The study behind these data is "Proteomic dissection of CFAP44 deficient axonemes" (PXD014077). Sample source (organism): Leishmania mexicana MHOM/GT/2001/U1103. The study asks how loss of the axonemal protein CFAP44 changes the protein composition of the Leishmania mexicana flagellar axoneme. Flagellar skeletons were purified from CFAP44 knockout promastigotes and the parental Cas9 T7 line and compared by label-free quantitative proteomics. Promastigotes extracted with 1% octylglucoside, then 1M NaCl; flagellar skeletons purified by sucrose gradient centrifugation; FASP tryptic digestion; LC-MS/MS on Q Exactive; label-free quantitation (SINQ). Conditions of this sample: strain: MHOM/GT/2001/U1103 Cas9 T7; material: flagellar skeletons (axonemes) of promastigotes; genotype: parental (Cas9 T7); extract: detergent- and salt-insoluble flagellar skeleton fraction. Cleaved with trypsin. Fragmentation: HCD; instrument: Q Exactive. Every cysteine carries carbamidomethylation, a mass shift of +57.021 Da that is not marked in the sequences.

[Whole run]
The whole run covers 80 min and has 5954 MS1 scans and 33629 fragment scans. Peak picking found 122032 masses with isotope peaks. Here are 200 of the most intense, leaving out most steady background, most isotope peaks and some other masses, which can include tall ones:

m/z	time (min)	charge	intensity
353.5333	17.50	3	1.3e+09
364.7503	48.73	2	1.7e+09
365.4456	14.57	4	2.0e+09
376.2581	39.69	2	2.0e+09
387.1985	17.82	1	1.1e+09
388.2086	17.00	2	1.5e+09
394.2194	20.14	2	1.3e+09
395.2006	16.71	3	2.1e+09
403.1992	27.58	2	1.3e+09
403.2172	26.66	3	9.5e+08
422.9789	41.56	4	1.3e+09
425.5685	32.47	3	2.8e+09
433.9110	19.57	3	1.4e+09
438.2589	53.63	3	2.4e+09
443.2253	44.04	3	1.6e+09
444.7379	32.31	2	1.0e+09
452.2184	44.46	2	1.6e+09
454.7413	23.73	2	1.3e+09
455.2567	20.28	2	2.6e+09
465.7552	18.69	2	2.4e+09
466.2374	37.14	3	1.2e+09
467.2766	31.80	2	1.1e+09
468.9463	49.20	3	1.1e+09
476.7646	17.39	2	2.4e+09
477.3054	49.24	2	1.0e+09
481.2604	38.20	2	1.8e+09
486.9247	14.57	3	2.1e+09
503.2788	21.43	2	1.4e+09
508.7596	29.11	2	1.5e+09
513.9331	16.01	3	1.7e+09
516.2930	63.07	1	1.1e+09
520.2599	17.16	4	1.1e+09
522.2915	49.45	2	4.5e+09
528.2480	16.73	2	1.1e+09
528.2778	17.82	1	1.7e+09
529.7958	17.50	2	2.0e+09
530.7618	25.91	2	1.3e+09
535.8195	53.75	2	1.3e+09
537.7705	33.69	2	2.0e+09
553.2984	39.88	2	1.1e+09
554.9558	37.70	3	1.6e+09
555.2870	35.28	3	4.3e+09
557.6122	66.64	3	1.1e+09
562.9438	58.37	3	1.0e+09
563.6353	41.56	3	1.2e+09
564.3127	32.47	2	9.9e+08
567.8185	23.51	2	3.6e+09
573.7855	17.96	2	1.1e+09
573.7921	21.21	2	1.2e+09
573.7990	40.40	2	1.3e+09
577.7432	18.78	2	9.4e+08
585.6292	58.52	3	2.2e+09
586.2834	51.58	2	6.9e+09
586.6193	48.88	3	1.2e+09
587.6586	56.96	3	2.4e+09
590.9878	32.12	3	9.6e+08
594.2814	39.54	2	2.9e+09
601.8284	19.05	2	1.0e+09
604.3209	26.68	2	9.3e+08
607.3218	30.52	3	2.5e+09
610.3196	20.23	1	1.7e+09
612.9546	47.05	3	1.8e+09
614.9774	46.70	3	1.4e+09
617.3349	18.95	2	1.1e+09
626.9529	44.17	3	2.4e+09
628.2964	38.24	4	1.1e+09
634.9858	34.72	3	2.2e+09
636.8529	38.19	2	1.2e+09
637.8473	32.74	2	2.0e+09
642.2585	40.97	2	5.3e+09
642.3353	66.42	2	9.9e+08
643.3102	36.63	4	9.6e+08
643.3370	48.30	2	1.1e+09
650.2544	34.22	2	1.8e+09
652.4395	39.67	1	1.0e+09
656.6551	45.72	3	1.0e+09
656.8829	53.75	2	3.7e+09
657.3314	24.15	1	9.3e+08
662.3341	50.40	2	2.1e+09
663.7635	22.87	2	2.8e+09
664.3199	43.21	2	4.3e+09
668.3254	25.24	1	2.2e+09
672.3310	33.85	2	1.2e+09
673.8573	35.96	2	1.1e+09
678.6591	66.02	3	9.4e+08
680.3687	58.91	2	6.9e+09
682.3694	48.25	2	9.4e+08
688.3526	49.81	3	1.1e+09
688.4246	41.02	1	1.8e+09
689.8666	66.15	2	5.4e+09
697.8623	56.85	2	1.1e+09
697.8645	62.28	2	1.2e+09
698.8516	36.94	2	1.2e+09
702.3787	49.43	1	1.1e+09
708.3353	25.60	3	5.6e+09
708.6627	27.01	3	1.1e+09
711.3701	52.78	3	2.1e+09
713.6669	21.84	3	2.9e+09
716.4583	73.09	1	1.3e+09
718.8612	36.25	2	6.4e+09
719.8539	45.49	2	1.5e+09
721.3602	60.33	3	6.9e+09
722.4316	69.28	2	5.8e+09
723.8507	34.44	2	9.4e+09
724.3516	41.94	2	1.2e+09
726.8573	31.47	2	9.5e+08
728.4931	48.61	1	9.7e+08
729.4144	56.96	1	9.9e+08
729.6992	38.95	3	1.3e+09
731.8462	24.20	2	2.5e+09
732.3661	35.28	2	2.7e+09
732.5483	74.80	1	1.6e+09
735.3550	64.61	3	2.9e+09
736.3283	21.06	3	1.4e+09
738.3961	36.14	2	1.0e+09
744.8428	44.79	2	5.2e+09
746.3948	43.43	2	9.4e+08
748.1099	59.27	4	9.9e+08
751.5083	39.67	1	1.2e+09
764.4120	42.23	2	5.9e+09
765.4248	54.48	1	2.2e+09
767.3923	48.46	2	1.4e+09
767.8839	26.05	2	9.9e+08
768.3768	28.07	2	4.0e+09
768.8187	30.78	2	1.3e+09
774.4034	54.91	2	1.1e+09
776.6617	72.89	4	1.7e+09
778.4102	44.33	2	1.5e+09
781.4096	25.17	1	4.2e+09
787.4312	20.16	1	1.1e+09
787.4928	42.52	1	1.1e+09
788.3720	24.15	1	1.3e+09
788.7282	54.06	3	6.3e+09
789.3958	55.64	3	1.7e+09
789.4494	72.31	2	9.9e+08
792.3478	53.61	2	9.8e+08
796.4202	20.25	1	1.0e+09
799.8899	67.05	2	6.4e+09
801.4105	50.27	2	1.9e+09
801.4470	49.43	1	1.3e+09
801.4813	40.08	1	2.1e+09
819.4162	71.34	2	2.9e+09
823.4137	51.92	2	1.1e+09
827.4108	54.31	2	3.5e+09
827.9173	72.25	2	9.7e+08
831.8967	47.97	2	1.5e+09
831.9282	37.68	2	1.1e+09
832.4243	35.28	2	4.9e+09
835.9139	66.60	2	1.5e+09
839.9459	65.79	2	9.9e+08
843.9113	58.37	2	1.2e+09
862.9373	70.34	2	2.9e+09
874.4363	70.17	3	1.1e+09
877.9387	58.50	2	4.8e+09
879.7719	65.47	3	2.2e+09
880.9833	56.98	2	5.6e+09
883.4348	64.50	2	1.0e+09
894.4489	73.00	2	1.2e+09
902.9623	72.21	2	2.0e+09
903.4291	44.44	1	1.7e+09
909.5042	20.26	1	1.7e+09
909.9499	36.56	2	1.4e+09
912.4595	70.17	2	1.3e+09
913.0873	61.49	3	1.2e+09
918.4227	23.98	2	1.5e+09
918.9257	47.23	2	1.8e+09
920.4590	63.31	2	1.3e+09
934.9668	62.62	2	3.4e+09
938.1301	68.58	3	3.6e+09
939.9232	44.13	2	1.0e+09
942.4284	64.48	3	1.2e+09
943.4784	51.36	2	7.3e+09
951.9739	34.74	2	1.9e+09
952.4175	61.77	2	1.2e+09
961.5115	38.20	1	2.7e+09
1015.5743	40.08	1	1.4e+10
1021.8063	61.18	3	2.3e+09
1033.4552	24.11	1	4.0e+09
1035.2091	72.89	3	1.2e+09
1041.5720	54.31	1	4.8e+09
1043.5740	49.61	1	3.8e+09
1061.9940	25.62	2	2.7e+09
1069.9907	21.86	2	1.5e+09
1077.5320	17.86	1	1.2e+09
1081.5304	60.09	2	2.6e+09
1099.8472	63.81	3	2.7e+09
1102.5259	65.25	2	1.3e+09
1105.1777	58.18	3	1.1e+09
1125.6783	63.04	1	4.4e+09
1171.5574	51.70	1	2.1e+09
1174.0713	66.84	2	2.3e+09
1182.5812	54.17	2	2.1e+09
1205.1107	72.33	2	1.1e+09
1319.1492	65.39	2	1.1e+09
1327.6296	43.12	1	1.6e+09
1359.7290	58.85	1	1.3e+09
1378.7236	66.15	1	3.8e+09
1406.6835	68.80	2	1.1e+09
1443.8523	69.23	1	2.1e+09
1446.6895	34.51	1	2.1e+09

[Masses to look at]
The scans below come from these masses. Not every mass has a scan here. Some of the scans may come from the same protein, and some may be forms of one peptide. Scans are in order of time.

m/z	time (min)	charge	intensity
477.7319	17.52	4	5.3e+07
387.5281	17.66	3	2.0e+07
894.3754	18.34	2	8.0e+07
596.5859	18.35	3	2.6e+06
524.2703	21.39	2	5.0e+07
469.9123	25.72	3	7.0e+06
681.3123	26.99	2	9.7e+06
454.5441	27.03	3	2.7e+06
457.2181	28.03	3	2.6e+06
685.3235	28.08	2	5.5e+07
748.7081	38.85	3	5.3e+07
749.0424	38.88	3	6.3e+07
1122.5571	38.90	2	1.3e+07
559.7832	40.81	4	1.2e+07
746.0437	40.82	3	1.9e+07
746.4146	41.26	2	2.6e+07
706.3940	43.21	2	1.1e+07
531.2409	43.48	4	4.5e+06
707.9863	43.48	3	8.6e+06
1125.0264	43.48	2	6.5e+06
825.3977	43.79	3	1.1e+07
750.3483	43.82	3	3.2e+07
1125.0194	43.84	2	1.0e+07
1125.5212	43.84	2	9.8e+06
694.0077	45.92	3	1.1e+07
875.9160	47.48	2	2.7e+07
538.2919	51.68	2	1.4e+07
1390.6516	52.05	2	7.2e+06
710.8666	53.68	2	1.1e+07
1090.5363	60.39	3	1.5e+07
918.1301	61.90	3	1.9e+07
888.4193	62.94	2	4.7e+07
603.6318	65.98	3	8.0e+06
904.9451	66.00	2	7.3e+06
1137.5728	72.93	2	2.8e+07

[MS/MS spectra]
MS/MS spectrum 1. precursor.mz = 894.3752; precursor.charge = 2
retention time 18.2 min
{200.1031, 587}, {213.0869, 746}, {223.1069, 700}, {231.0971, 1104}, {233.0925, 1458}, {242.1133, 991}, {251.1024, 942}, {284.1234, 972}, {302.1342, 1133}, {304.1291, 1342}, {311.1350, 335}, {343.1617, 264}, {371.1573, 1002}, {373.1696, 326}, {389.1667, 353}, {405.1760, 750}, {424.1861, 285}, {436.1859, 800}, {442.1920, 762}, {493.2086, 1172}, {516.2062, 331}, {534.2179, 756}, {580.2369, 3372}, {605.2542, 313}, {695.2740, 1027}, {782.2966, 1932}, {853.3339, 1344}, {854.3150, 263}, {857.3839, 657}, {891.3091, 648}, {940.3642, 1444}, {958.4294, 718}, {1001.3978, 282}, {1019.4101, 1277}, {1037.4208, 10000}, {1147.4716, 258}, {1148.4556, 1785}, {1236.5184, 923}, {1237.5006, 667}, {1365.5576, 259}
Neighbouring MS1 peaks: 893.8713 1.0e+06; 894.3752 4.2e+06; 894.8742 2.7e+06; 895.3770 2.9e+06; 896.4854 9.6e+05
Proposed sequence: YSATEAQPSASDSGCEK
Confidence: 0.99
Labelled peaks: 200.10 internal-AQ, 213.09 internal-TE-18, 223.11 a2, 231.10 internal-TE, 233.09 b2-18, 251.10 b2, 284.12 internal-ATE-18, 302.13 internal-ATE, 304.13 b3-18, 343.16 internal-PSAS, 373.17 internal-ATEA, 389.17 internal-SATE, 405.18 b4-18, 436.19 y3, 493.21 y4, 534.22 b5-18, 580.24 y5, 605.25 b6-18, 695.27 y6, 782.30 y7, 853.33 y8, 940.36 y9, 1019.41 y10-18, 1037.42 y10, 1147.47 y11-18, 1148.46 y11-17, 1236.52 y12, 1365.56 y13

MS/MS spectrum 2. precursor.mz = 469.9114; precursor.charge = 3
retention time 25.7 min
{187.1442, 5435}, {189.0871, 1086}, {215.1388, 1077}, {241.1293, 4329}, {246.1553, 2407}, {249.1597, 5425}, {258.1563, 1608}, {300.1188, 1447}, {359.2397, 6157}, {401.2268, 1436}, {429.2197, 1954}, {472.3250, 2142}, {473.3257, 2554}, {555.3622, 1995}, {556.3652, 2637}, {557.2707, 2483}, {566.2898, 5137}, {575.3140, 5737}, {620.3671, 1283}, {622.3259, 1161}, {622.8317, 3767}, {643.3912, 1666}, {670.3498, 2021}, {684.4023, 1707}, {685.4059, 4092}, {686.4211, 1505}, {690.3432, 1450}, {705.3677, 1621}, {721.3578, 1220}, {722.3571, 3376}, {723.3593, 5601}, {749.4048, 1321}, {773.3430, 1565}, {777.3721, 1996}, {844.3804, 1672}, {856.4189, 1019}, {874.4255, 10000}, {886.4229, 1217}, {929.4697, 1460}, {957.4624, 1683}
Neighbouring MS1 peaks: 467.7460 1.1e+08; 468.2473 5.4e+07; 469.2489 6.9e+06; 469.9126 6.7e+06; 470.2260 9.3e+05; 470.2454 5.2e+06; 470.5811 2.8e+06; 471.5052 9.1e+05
Proposed sequence: YLTRPSDSEALR
Confidence: 0.99
Labelled peaks: 249.16 a2, 300.12 internal-PSD, 359.24 y3, 566.29 y10^2, 575.31 y5, 622.83 y11^2, 690.34 y6, 777.37 y7, 856.42 y8-18, 874.43 y8

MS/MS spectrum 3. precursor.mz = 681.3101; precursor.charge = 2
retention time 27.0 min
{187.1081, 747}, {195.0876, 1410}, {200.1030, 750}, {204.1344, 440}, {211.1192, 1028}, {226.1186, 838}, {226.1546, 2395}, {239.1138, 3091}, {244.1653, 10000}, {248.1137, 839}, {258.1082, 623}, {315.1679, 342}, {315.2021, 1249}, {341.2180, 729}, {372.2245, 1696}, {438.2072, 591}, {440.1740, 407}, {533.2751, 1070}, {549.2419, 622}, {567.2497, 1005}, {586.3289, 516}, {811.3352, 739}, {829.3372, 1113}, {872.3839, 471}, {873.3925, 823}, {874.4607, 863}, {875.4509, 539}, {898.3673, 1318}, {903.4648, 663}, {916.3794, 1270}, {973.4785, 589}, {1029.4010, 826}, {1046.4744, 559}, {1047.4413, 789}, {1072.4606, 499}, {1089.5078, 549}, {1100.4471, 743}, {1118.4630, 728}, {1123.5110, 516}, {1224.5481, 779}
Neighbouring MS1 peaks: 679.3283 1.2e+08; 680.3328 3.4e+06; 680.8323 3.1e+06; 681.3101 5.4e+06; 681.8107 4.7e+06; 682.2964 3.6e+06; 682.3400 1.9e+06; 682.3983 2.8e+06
Proposed sequence: HTAQEFDSMAPK
Confidence: 0.99
Labelled peaks: 200.10 internal-AQ, 211.12 a2, 226.15 y2-18, 239.11 b2, 244.17 y2, 258.11 internal-QE, 315.20 y3, 438.21 b4, 533.28 y5, 549.24 b5-18, 567.25 b5, 811.34 b7-18, 829.34 b7, 898.37 b8-18, 916.38 b8, 1029.40 b9-18, 1100.45 b10-18, 1118.46 b10, 1123.51 y10, 1224.55 y11

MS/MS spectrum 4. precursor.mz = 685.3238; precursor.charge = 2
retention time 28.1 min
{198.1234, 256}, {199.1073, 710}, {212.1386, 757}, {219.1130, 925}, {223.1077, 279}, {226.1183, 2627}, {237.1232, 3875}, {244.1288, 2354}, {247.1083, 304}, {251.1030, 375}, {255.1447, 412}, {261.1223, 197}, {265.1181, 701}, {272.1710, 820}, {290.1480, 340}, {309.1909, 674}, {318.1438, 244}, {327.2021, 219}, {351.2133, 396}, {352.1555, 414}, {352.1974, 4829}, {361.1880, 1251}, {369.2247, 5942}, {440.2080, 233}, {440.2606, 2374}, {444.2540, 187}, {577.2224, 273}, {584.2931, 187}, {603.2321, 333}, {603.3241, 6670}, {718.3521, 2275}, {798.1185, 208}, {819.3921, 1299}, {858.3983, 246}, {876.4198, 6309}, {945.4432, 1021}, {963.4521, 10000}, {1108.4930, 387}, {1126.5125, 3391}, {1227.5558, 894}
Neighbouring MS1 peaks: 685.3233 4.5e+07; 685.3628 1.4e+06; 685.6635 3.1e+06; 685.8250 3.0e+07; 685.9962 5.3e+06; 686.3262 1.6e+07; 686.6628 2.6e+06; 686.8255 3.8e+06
Proposed sequence: AATYSGTDYAPPR
Confidence: 0.99
Labelled peaks: 223.11 internal-YS-28, 226.12 b3-18, 237.12 internal-TY-28, 244.13 b3, 247.11 internal-TY-18, 251.10 internal-YS, 255.14 y2-17, 265.12 internal-TY, 272.17 y2, 351.21 y3-18, 352.20 y3-17, 369.22 y3, 440.26 y4, 603.32 y5, 718.35 y6, 819.39 y7, 876.42 y8, 945.44 y9-18, 963.45 y9, 1126.51 y10, 1227.56 y11

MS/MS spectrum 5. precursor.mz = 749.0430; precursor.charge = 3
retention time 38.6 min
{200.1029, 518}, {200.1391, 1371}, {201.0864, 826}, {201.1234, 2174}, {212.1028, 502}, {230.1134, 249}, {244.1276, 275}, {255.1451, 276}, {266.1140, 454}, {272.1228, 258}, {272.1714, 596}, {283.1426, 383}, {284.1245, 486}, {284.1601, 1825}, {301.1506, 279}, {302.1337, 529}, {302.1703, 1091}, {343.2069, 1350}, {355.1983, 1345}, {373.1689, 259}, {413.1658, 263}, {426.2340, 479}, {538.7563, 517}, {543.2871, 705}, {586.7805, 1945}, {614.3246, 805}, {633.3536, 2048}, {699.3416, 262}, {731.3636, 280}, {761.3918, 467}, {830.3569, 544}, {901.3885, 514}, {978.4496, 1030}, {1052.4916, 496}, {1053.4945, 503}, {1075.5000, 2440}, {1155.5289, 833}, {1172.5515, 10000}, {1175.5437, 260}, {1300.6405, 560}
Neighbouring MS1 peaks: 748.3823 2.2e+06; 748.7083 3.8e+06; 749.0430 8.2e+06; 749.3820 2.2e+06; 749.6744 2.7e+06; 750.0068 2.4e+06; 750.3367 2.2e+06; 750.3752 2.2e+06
Proposed sequence: SLTAAQTAEAKPPGCFAAEAPR as its M+1 isotope
Confidence: 0.99
Labelled peaks: 200.10 internal-AQ, 200.14 internal-AK, 201.09 internal-AE, 201.12 b2, 212.10 internal-QT-18, 230.11 internal-QT, 244.13 internal-TAA, 255.15 y2-17, 272.12 internal-AEA, 272.17 y2, 284.12 internal-TAE-18, 284.16 b3-18, 301.15 internal-AQT, 302.13 internal-TAE, 302.17 b3, 343.21 y3, 355.20 b4-18, 373.17 internal-TAEA, 426.23 b5-18, 543.29 y5, 586.78 y11^2, 614.32 y6, 761.39 y7, 978.45 y9, 1075.50 y10, 1155.53 y11-17, 1172.55 y11, 1300.64 y12

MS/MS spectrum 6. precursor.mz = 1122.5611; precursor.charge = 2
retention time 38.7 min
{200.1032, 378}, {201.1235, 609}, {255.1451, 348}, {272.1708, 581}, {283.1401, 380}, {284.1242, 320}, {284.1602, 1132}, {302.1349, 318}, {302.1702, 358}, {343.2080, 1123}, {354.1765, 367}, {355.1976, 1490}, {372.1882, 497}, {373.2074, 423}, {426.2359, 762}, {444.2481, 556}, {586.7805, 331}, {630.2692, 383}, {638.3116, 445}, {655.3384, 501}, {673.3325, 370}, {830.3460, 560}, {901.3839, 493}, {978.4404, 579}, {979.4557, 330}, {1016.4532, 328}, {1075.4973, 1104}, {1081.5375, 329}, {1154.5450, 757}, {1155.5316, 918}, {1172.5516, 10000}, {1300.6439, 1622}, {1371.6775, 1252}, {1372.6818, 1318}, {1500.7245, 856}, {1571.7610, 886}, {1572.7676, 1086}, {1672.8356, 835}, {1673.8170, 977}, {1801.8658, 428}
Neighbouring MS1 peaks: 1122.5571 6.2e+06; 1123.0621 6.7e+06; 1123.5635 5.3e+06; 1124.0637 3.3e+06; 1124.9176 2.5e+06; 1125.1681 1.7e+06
Proposed sequence: SLTAAQTAEAKPPGCFAAEAPR
Confidence: 0.99
Labelled peaks: 200.10 internal-AQ, 201.12 b2, 255.15 y2-17, 272.17 y2, 284.12 internal-TAE-18, 284.16 b3-18, 302.13 internal-TAE, 302.17 b3, 343.21 y3, 355.20 b4-18, 372.19 internal-TAAQ, 373.21 b4, 426.24 b5-18, 444.25 b5, 586.78 y11^2, 630.27 internal-PPGCFA, 655.34 b7-18, 978.44 y9, 1075.50 y10, 1154.55 y11-18, 1155.53 y11-17, 1172.55 y11, 1300.64 y12, 1371.68 y13, 1372.68 y13 M+1, 1500.72 y14, 1571.76 y15, 1572.77 y15 M+1

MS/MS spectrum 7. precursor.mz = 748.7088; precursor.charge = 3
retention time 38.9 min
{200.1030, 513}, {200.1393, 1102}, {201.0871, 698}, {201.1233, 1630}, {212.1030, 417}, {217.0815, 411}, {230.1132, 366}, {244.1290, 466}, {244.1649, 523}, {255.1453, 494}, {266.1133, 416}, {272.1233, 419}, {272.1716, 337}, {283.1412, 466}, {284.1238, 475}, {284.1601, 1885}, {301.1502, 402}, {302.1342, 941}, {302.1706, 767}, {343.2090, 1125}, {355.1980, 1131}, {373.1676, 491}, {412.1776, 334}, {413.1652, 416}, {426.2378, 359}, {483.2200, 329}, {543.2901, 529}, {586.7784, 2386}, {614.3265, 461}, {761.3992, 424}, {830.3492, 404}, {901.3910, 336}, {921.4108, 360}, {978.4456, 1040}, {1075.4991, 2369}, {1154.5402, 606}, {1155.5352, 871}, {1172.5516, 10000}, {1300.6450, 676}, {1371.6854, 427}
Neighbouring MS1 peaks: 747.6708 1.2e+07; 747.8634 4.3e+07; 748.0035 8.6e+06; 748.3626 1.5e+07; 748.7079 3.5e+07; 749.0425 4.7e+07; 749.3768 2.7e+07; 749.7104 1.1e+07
Same neutral mass as scan 6, in a different charge state and at about the same time. Shared peaks include that scan's y2, y3, y9, y10, y11, y11^2, y12 and y13.
Proposed sequence: SLTAAQTAEAKPPGCFAAEAPR
Confidence: 0.99
Labelled peaks: 200.10 internal-AQ, 200.14 internal-AK, 201.09 internal-AE, 201.12 b2, 212.10 internal-QT-18, 230.11 internal-QT, 244.13 internal-TAA, 255.15 y2-17, 272.12 internal-AEA, 272.17 y2, 283.14 internal-AQT-18, 284.12 internal-TAE-18, 284.16 b3-18, 301.15 internal-AQT, 302.13 internal-TAE, 302.17 b3, 343.21 y3, 355.20 b4-18, 426.24 b5-18, 543.29 y5, 586.78 y11^2, 614.33 y6, 761.40 y7, 978.45 y9, 1075.50 y10, 1154.54 y11-18, 1155.54 y11-17, 1172.55 y11, 1300.65 y12, 1371.69 y13

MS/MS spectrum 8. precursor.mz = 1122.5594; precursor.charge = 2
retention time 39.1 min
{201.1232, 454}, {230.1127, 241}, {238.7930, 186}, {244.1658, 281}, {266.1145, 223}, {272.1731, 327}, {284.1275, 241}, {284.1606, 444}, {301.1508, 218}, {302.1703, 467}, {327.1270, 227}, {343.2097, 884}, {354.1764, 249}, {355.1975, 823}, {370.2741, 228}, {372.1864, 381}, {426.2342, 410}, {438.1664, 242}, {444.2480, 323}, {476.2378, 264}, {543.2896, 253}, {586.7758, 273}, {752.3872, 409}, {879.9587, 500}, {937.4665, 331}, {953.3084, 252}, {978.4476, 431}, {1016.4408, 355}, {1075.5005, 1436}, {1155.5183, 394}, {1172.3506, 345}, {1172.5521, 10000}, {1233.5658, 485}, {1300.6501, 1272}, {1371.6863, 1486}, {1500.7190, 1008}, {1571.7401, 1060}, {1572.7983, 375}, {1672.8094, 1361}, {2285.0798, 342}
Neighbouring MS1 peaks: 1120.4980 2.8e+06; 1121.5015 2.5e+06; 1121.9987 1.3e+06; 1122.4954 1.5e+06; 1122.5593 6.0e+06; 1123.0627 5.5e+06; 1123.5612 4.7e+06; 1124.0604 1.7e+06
The same neutral mass as scan 7, at another charge and at about the same time. Recurring here: that scan's y3, y5, y9, y10, y11, y11^2, y12 and y13.
Proposed sequence: SLTAAQTAEAKPPGCFAAEAPR
Confidence: 0.99
Labelled peaks: 201.12 b2, 230.11 internal-QT, 272.17 y2, 284.16 b3-18, 301.15 internal-AQT, 302.17 b3, 343.21 y3, 355.20 b4-18, 372.19 internal-TAAQ, 426.23 b5-18, 444.25 b5, 543.29 y5, 586.78 y11^2, 978.45 y9, 1075.50 y10, 1155.52 y11-17, 1172.55 y11, 1300.65 y12, 1371.69 y13, 1500.72 y14, 1672.81 y16

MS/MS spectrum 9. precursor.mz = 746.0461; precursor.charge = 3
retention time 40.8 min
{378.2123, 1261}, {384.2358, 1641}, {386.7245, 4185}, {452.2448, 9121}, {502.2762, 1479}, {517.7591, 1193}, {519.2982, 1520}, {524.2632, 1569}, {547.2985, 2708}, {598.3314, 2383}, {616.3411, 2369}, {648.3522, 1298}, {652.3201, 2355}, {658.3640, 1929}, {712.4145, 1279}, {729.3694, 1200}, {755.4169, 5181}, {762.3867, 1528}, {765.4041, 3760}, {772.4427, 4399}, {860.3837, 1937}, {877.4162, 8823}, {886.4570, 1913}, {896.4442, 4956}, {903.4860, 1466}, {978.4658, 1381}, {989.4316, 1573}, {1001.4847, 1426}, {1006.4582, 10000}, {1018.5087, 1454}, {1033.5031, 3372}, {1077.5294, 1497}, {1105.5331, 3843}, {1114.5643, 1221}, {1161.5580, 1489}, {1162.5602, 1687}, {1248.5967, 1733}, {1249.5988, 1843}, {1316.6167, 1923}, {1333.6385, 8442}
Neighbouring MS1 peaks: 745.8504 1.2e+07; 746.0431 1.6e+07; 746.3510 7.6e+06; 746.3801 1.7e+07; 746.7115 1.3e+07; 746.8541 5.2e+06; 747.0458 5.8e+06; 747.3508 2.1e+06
Proposed sequence: RQVYTNDEVLDMPGVSTRR
Confidence: 0.99
Labelled peaks: 378.21 y7-17^2, 384.24 b3, 386.72 y7^2, 452.24 y8^2, 502.28 y4-17, 519.30 y4, 547.30 b4, 598.33 internal-PGVSTR, 648.35 b5, 658.36 y6-17, 755.42 y7-17, 762.39 b6, 772.44 y7, 860.38 b7-17, 877.42 b7, 886.46 y8-17, 903.49 y8, 978.47 a8, 989.43 b8-17, 1001.48 y9-17, 1006.46 b8, 1018.51 y9, 1077.53 a9, 1105.53 b9, 1114.56 y10-17, 1316.62 b11-17, 1333.64 b11
Looks chimeric with: GGQSGAHMIQWYR [z=2] - 524.26 y3, 652.32 y4, 765.40 y5, 896.44 y6, 1033.50 y7, 1161.56 y9, 1248.60 y10

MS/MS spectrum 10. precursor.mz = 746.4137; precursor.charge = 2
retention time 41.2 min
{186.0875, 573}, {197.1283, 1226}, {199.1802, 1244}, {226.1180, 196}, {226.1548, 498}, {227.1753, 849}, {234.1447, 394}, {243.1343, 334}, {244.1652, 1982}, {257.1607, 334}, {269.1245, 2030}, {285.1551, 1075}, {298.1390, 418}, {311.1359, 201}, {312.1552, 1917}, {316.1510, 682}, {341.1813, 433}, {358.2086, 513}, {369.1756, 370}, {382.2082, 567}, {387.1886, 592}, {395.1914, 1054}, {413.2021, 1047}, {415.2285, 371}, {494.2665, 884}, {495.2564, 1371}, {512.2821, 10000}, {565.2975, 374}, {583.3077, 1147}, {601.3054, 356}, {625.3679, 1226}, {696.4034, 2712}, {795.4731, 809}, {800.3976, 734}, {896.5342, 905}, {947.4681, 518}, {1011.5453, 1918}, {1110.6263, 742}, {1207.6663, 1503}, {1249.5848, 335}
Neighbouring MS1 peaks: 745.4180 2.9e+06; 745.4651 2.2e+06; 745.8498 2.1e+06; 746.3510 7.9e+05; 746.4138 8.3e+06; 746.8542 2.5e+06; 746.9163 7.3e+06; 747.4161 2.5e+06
Proposed sequence: VGQPVDTVALPGNPK
Confidence: 0.99
Labelled peaks: 186.09 internal-GQ, 197.13 internal-PV, 226.12 internal-QP, 226.15 y2-18, 244.17 y2, 257.16 a3, 269.12 internal-PGN, 285.16 b3, 298.14 internal-VDT-18, 312.16 internal-PVD, 316.15 internal-VDT, 341.18 y3-17, 358.21 y3, 382.21 b4, 387.19 internal-DTVA, 413.20 internal-PVDT, 415.23 y4, 495.26 y5-17, 512.28 y5, 583.31 internal-PVDTVA, 625.37 y6, 696.40 y7, 795.47 y8, 1011.55 y10, 1207.67 y12

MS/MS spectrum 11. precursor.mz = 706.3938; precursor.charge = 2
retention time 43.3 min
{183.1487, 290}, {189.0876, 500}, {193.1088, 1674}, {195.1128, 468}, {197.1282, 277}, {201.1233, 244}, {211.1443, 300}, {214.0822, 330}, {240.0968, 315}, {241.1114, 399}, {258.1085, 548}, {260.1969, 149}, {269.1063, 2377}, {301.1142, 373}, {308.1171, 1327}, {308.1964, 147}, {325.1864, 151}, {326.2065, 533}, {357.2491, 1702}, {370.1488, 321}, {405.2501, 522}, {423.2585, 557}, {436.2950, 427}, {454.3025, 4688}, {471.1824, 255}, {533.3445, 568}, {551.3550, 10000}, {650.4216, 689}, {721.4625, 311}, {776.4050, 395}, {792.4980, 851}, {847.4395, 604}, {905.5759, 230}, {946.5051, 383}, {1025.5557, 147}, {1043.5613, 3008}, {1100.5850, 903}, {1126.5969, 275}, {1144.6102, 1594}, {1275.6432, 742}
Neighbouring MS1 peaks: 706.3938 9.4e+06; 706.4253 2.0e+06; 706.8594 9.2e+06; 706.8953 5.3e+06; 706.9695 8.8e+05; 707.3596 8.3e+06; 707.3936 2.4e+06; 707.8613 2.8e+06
Proposed sequence: TSSSGSLAAVPPPLK
Confidence: 0.99
Labelled peaks: 183.15 internal-PL-28, 189.09 b2, 195.11 internal-PP, 197.13 internal-VP, 201.12 internal-SL, 211.14 internal-PL, 258.11 b3-18, 260.20 y2, 308.20 internal-PPL, 357.25 y3, 405.25 internal-PPPL, 436.30 y4-18, 454.30 y4, 551.36 y5, 650.42 y6, 721.46 y7, 792.50 y8, 905.58 y9
Looks chimeric with: HMTPVAGAISWSR [z=2] - 269.11 b2, 776.41 y7, 847.44 y8, 946.51 y9, 1043.56 y10, 1144.61 y11, 1275.64 y12

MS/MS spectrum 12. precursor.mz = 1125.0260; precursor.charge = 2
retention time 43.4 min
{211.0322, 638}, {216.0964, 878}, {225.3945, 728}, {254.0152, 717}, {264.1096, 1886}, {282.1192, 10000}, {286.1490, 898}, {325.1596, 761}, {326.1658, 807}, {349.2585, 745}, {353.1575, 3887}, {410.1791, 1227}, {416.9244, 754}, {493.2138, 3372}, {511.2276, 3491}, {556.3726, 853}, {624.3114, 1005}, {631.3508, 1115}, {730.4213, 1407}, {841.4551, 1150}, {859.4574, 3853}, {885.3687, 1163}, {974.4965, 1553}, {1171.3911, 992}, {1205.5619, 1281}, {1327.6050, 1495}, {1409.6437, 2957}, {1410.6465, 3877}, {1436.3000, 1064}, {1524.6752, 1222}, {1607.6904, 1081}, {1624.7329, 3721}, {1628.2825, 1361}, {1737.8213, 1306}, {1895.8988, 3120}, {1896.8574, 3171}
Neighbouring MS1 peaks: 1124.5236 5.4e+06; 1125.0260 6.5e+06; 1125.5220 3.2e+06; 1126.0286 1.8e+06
Proposed sequence: SGHAGTLTNGFCADEVSAAVQR as its M+1 isotope
Confidence: 0.98
Labelled peaks: 216.10 internal-TN, 264.11 b3-18, 282.12 b3, 286.15 y2-17, 325.16 a4, 353.16 b4, 410.18 b5, 493.21 b6-18, 511.23 b6, 624.31 b7, 631.35 y6, 730.42 y7, 841.46 y8-18, 859.46 y8, 974.50 y9, 1205.56 y11, 1409.64 y13, 1410.65 y13 M+1, 1624.73 y15, 1737.82 y16, 1895.90 y18

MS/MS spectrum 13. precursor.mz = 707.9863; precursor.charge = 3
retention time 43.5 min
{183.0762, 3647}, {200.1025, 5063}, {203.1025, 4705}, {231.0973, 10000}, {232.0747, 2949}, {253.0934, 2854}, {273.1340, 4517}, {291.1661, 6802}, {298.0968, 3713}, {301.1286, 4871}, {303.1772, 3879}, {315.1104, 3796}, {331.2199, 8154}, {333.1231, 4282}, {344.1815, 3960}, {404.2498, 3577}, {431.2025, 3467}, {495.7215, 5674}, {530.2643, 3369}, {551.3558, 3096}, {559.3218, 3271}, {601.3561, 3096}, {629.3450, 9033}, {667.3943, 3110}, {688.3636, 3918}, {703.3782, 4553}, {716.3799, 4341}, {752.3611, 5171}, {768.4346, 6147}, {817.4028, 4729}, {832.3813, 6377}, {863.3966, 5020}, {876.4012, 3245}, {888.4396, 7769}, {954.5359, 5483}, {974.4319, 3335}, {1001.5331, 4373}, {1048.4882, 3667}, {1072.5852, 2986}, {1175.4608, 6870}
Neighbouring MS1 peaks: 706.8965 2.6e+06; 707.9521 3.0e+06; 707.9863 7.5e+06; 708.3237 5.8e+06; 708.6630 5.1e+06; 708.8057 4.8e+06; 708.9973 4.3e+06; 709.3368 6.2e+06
Proposed sequence: SAYHCATLLDNWDEDRR
Confidence: 0.90
Labelled peaks: 331.22 y2, 495.72 y7^2, 752.36 y12^2, 832.38 y13^2, 876.40 y6, 974.43 b16^2

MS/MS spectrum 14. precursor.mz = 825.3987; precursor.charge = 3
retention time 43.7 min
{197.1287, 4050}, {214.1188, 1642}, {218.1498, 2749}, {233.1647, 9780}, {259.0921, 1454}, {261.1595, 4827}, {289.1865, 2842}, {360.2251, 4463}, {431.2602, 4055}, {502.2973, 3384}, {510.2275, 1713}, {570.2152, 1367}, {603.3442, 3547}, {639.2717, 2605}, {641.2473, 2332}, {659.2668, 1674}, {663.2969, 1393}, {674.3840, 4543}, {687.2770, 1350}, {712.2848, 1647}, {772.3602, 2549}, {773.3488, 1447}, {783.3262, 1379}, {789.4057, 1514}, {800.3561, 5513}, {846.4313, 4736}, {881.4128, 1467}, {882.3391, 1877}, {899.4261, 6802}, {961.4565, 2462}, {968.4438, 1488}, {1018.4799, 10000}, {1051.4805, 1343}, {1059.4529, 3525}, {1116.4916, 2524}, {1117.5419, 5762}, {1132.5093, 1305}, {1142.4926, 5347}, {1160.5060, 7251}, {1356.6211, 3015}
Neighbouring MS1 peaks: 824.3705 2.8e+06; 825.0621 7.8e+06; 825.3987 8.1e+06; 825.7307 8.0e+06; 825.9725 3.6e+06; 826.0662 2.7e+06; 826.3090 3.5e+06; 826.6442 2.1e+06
Proposed sequence: unassigned

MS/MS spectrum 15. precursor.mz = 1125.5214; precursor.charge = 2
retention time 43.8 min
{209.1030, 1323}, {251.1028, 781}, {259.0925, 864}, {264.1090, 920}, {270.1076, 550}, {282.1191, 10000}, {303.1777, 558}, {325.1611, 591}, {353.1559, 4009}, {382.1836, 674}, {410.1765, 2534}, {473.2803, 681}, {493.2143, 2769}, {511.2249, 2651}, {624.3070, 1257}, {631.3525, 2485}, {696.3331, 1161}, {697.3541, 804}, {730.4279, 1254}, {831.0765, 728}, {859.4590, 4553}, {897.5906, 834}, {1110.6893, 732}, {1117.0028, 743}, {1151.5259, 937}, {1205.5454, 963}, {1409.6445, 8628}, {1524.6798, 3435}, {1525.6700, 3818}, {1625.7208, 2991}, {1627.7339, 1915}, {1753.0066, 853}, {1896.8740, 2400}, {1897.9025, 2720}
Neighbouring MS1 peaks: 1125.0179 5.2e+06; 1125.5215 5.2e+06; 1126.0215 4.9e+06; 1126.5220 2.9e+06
Proposed sequence: SGHAGTLTN[+0.9840]GFCADEVSAAVQR as its M+1 isotope
Confidence: 0.90
Labelled peaks: 209.10 internal-HA, 264.11 b3-18, 282.12 b3, 303.18 y2, 325.16 a4, 353.16 b4, 382.18 a5, 410.18 b5, 473.28 y4, 493.21 b6-18, 511.22 b6, 624.31 b7, 631.35 y6, 696.33 y13-18^2, 730.43 y7, 859.46 y8, 1205.55 y11, 1409.64 y13, 1524.68 y14, 1525.67 y14 M+1, 1625.72 y15, 1896.87 y18

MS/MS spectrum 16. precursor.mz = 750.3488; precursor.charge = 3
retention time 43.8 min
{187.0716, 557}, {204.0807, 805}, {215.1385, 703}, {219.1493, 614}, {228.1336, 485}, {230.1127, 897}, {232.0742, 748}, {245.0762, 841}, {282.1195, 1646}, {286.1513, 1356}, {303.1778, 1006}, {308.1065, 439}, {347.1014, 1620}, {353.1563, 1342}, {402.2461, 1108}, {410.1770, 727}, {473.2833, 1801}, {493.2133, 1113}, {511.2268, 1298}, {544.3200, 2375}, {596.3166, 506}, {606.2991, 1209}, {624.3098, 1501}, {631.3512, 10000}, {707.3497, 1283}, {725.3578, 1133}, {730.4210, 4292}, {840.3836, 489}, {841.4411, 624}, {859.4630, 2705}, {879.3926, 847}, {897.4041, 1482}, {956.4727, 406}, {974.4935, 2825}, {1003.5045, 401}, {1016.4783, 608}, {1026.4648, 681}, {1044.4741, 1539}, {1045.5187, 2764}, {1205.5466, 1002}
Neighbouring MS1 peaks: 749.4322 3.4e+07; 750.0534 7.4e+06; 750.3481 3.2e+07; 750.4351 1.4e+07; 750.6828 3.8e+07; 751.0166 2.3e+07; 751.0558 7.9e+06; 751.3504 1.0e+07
Proposed sequence: SGHAGTLTN[+0.9840]GFCADEVSAAVQR
Confidence: 0.99
Labelled peaks: 187.07 internal-AD, 204.08 internal-CA-28, 215.14 internal-TL, 228.13 internal-VQ, 230.11 internal-AGT, 232.07 internal-CA, 245.08 internal-DE, 282.12 b3, 286.15 y2-17, 303.18 y2, 308.11 internal-FC, 347.10 internal-CAD, 353.16 b4, 402.25 y3, 410.18 b5, 473.28 y4, 493.21 b6-18, 511.23 b6, 544.32 y5, 596.32 a7, 606.30 b7-18, 624.31 b7, 631.35 y6, 707.35 b8-18, 725.36 b8, 730.42 y7, 840.38 b9, 859.46 y8, 879.39 b10-18, 897.40 b10, 956.47 y9-18, 974.49 y9, 1016.48 a11, 1026.46 b11-18, 1044.47 b11, 1045.52 y10, 1205.55 y11

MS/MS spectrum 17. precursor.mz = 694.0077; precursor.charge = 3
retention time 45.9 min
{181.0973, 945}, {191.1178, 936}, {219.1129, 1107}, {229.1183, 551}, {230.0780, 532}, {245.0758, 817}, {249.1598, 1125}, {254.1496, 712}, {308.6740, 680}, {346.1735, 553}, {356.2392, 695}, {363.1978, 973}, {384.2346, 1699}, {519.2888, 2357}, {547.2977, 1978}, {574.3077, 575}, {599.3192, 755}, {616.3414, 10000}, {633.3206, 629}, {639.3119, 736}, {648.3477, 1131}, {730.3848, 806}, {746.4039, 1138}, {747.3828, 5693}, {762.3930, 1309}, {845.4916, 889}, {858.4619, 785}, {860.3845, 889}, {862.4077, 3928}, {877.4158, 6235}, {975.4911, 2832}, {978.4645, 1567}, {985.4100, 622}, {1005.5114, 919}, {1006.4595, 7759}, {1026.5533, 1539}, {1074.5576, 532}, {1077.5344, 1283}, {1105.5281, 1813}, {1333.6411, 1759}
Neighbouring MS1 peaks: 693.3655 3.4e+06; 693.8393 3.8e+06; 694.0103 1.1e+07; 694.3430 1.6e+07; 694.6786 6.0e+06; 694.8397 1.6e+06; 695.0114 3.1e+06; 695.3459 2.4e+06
Relative to scan 9, the neutral mass is about 156.12 Da lighter. The peaks in common include that scan's b3, b4, b5, b6, b7, b8, b9 and b11. Shifted by that mass, divided by the ion's charge: that scan's y7 to 616.34 (y6 here), y7^2 to 308.67 (y6^2 here), y8 to 747.38 (y7 here), y9 to 862.41 (y8 here).
Proposed sequence: RQVYTNDEVLDMPGVSTR
Confidence: 0.99
Labelled peaks: 229.12 internal-EV, 230.08 internal-ND, 245.08 internal-DE, 254.15 internal-PGV, 308.67 y6^2, 346.17 y3-17, 356.24 a3, 363.20 y3, 384.23 b3, 519.29 y5, 547.30 b4, 599.32 y6-17, 616.34 y6, 648.35 b5, 747.38 y7, 762.39 b6, 860.38 b7-17, 862.41 y8, 877.42 b7, 975.49 y9, 978.46 a8, 1006.46 b8, 1074.56 y10, 1077.53 a9, 1105.53 b9, 1333.64 b11

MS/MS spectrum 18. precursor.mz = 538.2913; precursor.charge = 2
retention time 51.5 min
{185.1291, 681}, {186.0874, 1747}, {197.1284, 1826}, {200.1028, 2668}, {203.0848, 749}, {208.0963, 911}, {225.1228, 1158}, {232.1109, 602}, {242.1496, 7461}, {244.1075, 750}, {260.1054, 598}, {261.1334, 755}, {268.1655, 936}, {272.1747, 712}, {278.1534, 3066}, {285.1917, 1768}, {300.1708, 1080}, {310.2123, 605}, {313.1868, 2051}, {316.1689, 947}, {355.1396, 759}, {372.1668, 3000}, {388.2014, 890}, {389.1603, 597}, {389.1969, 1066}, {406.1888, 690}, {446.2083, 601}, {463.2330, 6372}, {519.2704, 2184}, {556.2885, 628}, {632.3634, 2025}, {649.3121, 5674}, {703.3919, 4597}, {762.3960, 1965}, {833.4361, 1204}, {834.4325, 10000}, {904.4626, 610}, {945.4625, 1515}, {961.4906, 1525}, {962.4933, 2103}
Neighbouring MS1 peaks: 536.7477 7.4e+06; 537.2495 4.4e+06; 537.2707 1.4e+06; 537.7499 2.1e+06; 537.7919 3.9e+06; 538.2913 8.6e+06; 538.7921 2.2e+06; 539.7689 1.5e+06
Proposed sequence: LQMALLCAR
Confidence: 0.99
Labelled peaks: 185.13 internal-AL, 203.08 internal-MA, 225.12 b2-17, 232.11 internal-QM-28, 242.15 b2, 260.11 internal-QM, 316.17 internal-MAL, 389.16 y3-17, 406.19 y3, 519.27 y4, 703.39 y6, 834.43 y7, 945.46 y8-17, 962.49 y8

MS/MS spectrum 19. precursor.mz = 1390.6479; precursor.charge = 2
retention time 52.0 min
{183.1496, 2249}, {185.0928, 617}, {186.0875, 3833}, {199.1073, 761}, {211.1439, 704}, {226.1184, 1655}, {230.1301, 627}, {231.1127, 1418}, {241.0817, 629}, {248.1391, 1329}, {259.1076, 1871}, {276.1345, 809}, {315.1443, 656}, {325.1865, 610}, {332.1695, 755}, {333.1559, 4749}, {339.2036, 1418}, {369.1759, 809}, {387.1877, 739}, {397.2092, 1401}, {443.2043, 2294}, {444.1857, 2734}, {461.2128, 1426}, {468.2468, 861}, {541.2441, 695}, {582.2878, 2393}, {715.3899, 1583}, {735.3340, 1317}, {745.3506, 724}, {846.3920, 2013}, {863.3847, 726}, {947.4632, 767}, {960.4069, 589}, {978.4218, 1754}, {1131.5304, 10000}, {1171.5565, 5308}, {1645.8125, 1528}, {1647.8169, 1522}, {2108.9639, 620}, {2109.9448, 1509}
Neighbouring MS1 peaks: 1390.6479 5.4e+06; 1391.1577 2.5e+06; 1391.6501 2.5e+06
Proposed sequence: QFGQPLPTTSGTGNFDPSTTYNASYK as its M+1 isotope
Confidence: 0.85
Not ruled out: QFGQPLPTTSGTGN[+0.9840]FDPSTTYNASYK - 0.05
The extra dalton could be deamidation or an isotope peak.
Labelled peaks (best match): 183.15 internal-PL-28, 185.09 internal-PS, 186.09 internal-GQ, 199.11 internal-PT, 211.14 internal-PL, 226.12 internal-QP, 248.14 a2, 259.11 b2-17, 276.13 b2, 315.14 b3-18, 333.16 b3, 339.20 internal-QPL, 387.19 internal-PTTS, 397.21 y3, 443.20 b4-18, 444.19 b4-17, 461.21 b4, 468.25 y4, 541.24 b5-17, 582.29 y5, 745.35 y6, 846.39 y7, 1131.53 y10, 2108.96 y20

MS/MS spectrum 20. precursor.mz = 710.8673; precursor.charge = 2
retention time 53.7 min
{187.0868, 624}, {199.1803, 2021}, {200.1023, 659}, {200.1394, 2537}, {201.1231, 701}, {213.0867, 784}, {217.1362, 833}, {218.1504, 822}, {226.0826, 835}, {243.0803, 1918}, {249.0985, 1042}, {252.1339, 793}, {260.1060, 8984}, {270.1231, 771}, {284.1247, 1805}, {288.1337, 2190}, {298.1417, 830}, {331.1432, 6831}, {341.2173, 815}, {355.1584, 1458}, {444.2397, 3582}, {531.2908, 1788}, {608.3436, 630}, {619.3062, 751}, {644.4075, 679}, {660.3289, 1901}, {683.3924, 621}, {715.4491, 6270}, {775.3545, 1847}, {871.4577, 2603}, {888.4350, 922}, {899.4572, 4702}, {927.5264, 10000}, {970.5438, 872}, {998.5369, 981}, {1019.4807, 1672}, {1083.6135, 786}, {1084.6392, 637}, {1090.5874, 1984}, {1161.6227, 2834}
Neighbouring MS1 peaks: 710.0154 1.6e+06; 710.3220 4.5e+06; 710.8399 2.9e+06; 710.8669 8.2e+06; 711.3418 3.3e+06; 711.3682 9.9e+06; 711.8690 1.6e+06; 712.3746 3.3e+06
Proposed sequence: MQAYPDAALTALR
Confidence: 0.90
Labelled peaks: 200.10 internal-QA, 213.09 internal-PD, 243.08 b2-17, 260.11 b2, 284.12 internal-PDA, 331.14 b3, 355.16 internal-PDAA, 644.41 y6, 715.45 y7, 927.53 y9, 1090.59 y10, 1161.62 y11

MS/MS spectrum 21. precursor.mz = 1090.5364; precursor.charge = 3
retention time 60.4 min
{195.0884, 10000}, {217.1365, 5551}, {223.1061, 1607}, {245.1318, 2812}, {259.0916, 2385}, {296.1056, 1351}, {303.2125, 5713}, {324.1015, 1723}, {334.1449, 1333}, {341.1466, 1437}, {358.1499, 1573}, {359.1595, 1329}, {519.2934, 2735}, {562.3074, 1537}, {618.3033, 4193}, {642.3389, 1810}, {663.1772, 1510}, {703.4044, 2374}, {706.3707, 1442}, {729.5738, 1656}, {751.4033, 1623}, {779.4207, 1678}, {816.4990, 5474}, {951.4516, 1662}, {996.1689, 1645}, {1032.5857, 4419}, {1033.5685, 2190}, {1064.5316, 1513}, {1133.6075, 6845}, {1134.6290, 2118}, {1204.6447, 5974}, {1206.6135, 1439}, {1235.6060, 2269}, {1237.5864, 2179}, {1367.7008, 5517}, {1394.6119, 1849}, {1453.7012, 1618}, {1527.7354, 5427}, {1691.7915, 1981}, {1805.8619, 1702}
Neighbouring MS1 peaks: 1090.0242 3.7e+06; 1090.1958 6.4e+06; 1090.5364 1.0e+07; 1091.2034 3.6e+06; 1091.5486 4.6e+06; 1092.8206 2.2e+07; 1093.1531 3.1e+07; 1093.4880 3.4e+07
Proposed sequence: MLLFHHGDIGNIETYCYATSELALTDRK as its M+1 isotope
Confidence: 0.99
Labelled peaks: 195.09 internal-HG, 217.14 a2, 245.13 b2, 296.11 internal-YC-28, 303.21 y2, 324.10 internal-YC, 519.29 y4, 618.30 b11^2, 642.34 b5, 703.40 y6, 816.50 y7, 951.45 b8, 1032.59 y9, 1064.53 b9, 1133.61 y10, 1204.64 y11, 1235.61 b11, 1367.70 y12, 1527.74 y13

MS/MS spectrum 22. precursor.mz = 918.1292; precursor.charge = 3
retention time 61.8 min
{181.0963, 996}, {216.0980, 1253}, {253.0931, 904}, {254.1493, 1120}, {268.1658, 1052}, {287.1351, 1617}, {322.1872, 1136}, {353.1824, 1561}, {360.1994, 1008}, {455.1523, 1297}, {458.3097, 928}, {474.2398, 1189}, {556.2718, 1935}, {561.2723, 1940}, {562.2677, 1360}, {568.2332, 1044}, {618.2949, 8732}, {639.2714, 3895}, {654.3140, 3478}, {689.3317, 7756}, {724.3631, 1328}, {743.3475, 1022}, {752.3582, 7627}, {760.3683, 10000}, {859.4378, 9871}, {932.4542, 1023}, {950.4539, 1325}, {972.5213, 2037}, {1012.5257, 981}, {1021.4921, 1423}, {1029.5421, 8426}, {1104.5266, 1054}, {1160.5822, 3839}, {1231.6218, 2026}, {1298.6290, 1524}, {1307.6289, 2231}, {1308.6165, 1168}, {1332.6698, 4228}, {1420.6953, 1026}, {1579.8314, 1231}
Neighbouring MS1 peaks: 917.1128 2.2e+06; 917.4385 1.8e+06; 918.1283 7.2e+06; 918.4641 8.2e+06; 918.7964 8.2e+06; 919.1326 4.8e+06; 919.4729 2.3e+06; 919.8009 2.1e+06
Proposed sequence: LAHDSDLPTATNAITAMGIVAAGSNNAR
Confidence: 0.99
Labelled peaks: 216.10 internal-TN, 253.09 internal-HD, 287.14 internal-ATN, 322.19 b3, 360.20 y3, 455.15 internal-HDSD, 474.24 y4, 556.27 internal-PTATNA, 561.27 y5, 618.29 y6, 639.27 b6, 654.31 b13^2, 689.33 y7, 724.36 a7, 743.35 y8-17, 752.36 b7, 760.37 y8, 859.44 y9, 932.45 b9-18, 950.45 b9, 972.52 y10, 1012.53 y11-17, 1021.49 b10, 1029.54 y11, 1104.53 b11-18, 1160.58 y12, 1231.62 y13, 1307.63 b13, 1332.67 y14, 1420.70 b14

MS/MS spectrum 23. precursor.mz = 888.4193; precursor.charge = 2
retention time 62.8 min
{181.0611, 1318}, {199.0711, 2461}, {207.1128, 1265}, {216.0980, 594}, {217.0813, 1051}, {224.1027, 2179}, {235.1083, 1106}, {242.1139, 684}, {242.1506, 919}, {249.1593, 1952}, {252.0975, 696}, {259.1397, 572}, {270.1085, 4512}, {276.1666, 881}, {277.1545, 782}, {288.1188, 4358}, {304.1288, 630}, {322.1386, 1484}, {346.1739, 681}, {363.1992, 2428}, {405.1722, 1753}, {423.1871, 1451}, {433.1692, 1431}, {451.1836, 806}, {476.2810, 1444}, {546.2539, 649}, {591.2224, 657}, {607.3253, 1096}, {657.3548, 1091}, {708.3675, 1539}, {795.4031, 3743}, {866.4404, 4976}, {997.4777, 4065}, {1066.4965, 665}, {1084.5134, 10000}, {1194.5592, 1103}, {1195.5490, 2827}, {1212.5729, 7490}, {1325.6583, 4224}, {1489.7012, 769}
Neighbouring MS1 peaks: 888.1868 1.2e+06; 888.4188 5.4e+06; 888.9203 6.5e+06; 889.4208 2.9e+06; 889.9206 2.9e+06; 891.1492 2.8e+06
Proposed sequence: ESAYLQSMASTMLSTR
Confidence: 0.99
Labelled peaks: 199.07 b2-18, 207.11 internal-AY-28, 216.10 internal-QS, 217.08 b2, 235.11 internal-AY, 242.15 internal-LQ, 249.16 internal-YL-28, 259.14 y2-17, 270.11 b3-18, 276.17 y2, 277.15 internal-YL, 288.12 b3, 304.13 internal-SAY-18, 322.14 internal-SAY, 346.17 y3-17, 363.20 y3, 423.19 a4, 433.17 b4-18, 451.18 b4, 476.28 y4, 546.25 b5-18, 607.33 y5, 708.37 y6, 795.40 y7, 866.44 y8, 997.48 y9, 1066.50 y10-18, 1084.51 y10, 1194.56 y11-18, 1195.55 y11-17, 1212.57 y11, 1325.66 y12

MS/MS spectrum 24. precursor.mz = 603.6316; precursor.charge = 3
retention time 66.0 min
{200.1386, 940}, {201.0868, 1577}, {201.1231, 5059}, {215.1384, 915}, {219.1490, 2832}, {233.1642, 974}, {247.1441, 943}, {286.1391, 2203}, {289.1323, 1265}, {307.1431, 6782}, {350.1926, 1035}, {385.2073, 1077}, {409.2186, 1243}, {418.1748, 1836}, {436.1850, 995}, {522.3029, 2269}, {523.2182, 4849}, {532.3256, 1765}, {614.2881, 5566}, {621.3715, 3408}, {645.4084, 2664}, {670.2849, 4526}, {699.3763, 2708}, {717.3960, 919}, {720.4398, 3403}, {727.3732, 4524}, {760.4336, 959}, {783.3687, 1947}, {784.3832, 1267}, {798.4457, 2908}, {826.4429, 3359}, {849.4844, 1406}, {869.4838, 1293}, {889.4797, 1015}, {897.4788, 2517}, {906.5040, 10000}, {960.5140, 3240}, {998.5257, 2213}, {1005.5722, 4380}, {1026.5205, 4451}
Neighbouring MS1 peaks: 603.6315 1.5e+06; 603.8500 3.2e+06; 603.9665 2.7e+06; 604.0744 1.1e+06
Proposed sequence: LNDRDLVAELFSECK
Confidence: 0.99
Labelled peaks: 200.14 a2, 289.13 y2-18, 307.14 y2, 418.17 y3-18, 436.19 y3, 523.22 y4, 614.29 b5, 670.28 y5, 699.38 a6, 727.37 b6, 783.37 y6, 798.45 a7, 826.44 b7, 869.48 a8, 897.48 b8, 998.53 a9, 1026.52 b9
Looks chimeric with: FVAEDIPLFR [z=2] - 247.14 b2, 532.33 y4, 645.41 y5, 760.43 y6, 889.48 y7, 960.51 y8

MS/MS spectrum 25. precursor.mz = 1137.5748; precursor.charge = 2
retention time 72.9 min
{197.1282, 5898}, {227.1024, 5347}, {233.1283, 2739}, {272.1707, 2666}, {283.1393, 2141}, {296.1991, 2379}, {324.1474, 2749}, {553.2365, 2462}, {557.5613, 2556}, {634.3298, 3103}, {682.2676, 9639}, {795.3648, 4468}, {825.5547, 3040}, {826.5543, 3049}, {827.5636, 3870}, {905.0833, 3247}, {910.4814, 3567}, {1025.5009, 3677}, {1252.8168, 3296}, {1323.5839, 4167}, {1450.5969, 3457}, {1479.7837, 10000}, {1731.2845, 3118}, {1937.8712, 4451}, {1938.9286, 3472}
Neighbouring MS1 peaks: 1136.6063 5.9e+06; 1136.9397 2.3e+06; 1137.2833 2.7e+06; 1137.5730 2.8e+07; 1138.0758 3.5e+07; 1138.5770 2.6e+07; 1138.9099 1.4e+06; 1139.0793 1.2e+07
Proposed sequence: unidentified

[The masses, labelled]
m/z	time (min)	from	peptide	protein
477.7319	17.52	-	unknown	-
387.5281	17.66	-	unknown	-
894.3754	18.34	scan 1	YSATEAQPSASDSGCEK	Uncharacterized protein (E9B4W7)
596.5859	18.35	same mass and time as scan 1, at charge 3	YSATEAQPSASDSGCEK	Uncharacterized protein (E9B4W7)
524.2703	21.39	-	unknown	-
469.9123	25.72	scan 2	YLTRPSDSEALR	Proteasome regulatory non-ATPase subunit,putative (E9AM67)
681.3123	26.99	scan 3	HTAQEFDSMAPK	Proteasome regulatory non-ATPase subunit,putative (E9AM67)
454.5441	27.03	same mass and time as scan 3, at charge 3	HTAQEFDSMAPK	Proteasome regulatory non-ATPase subunit,putative (E9AM67)
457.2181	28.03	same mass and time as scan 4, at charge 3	AATYSGTDYAPPR	Uncharacterized protein (E9B4W7)
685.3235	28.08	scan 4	AATYSGTDYAPPR	Uncharacterized protein (E9B4W7)
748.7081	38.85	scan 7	SLTAAQTAEAKPPGCFAAEAPR	Uncharacterized protein (E9B4W7)
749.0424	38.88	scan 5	SLTAAQTAEAKPPGCFAAEAPR as its M+1 isotope	Uncharacterized protein (E9B4W7)
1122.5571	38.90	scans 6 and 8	SLTAAQTAEAKPPGCFAAEAPR	Uncharacterized protein (E9B4W7)
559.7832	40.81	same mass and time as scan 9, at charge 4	RQVYTNDEVLDMPGVSTRR	Uncharacterized protein (E9B4W7)
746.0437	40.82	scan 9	RQVYTNDEVLDMPGVSTRR	Uncharacterized protein (E9B4W7)
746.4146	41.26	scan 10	VGQPVDTVALPGNPK	Proteasome regulatory non-ATPase subunit,putative (E9AM67)
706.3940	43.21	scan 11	TSSSGSLAAVPPPLK	Proteasome regulatory non-ATPase subunit,putative (E9AM67)
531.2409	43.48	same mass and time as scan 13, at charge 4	SAYHCATLLDNWDEDRR	Uncharacterized protein (E9B4W7)
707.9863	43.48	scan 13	SAYHCATLLDNWDEDRR	Uncharacterized protein (E9B4W7)
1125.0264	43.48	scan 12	SGHAGTLTNGFCADEVSAAVQR as its M+1 isotope	Uncharacterized protein (E9B4W7)
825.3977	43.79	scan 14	unknown	-
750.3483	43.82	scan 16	SGHAGTLTN[+0.9840]GFCADEVSAAVQR	Uncharacterized protein (E9B4W7)
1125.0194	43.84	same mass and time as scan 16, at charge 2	SGHAGTLTN[+0.9840]GFCADEVSAAVQR	Uncharacterized protein (E9B4W7)
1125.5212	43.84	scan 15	SGHAGTLTN[+0.9840]GFCADEVSAAVQR as its M+1 isotope	Uncharacterized protein (E9B4W7)
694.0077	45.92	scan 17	RQVYTNDEVLDMPGVSTR	Uncharacterized protein (E9B4W7)
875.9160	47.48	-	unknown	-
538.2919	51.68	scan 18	LQMALLCAR	Proteasome regulatory non-ATPase subunit,putative (E9AM67)
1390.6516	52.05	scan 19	QFGQPLPTTSGTGNFDPSTTYNASYK as its M+1 isotope	Uncharacterized protein (E9B4W7)
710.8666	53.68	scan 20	MQAYPDAALTALR	Proteasome regulatory non-ATPase subunit,putative (E9AM67)
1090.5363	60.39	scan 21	MLLFHHGDIGNIETYCYATSELALTDRK as its M+1 isotope	Uncharacterized protein (E9B4W7)
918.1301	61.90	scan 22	LAHDSDLPTATNAITAMGIVAAGSNNAR	Proteasome regulatory non-ATPase subunit,putative (E9AM67)
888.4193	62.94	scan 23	ESAYLQSMASTMLSTR	Uncharacterized protein (E9B4W7)
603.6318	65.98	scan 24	LNDRDLVAELFSECK	Proteasome regulatory non-ATPase subunit,putative (E9AM67)
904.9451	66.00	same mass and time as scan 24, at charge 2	LNDRDLVAELFSECK	Proteasome regulatory non-ATPase subunit,putative (E9AM67)
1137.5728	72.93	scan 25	unknown	-

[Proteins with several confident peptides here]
- Scans 1, 4, 5, 6, 7, 8, 9, 12, 13, 15, 16, 17, 19, 21 and 23: 10 peptides of Uncharacterized protein (LMXM_33_1420, E9B4W7). These scans cover residues 13-124 and 142-209 of its 277 residues.
- Scans 2, 3, 10, 11, 18, 20, 22 and 24: 8 peptides of Proteasome regulatory non-ATPase subunit,putative (LMXM_08_29_0120, E9AM67). These scans cover residues 74-88, 232-243, 252-279, 285-293, 323-334, 712-739 and 848-862 of its 909 residues.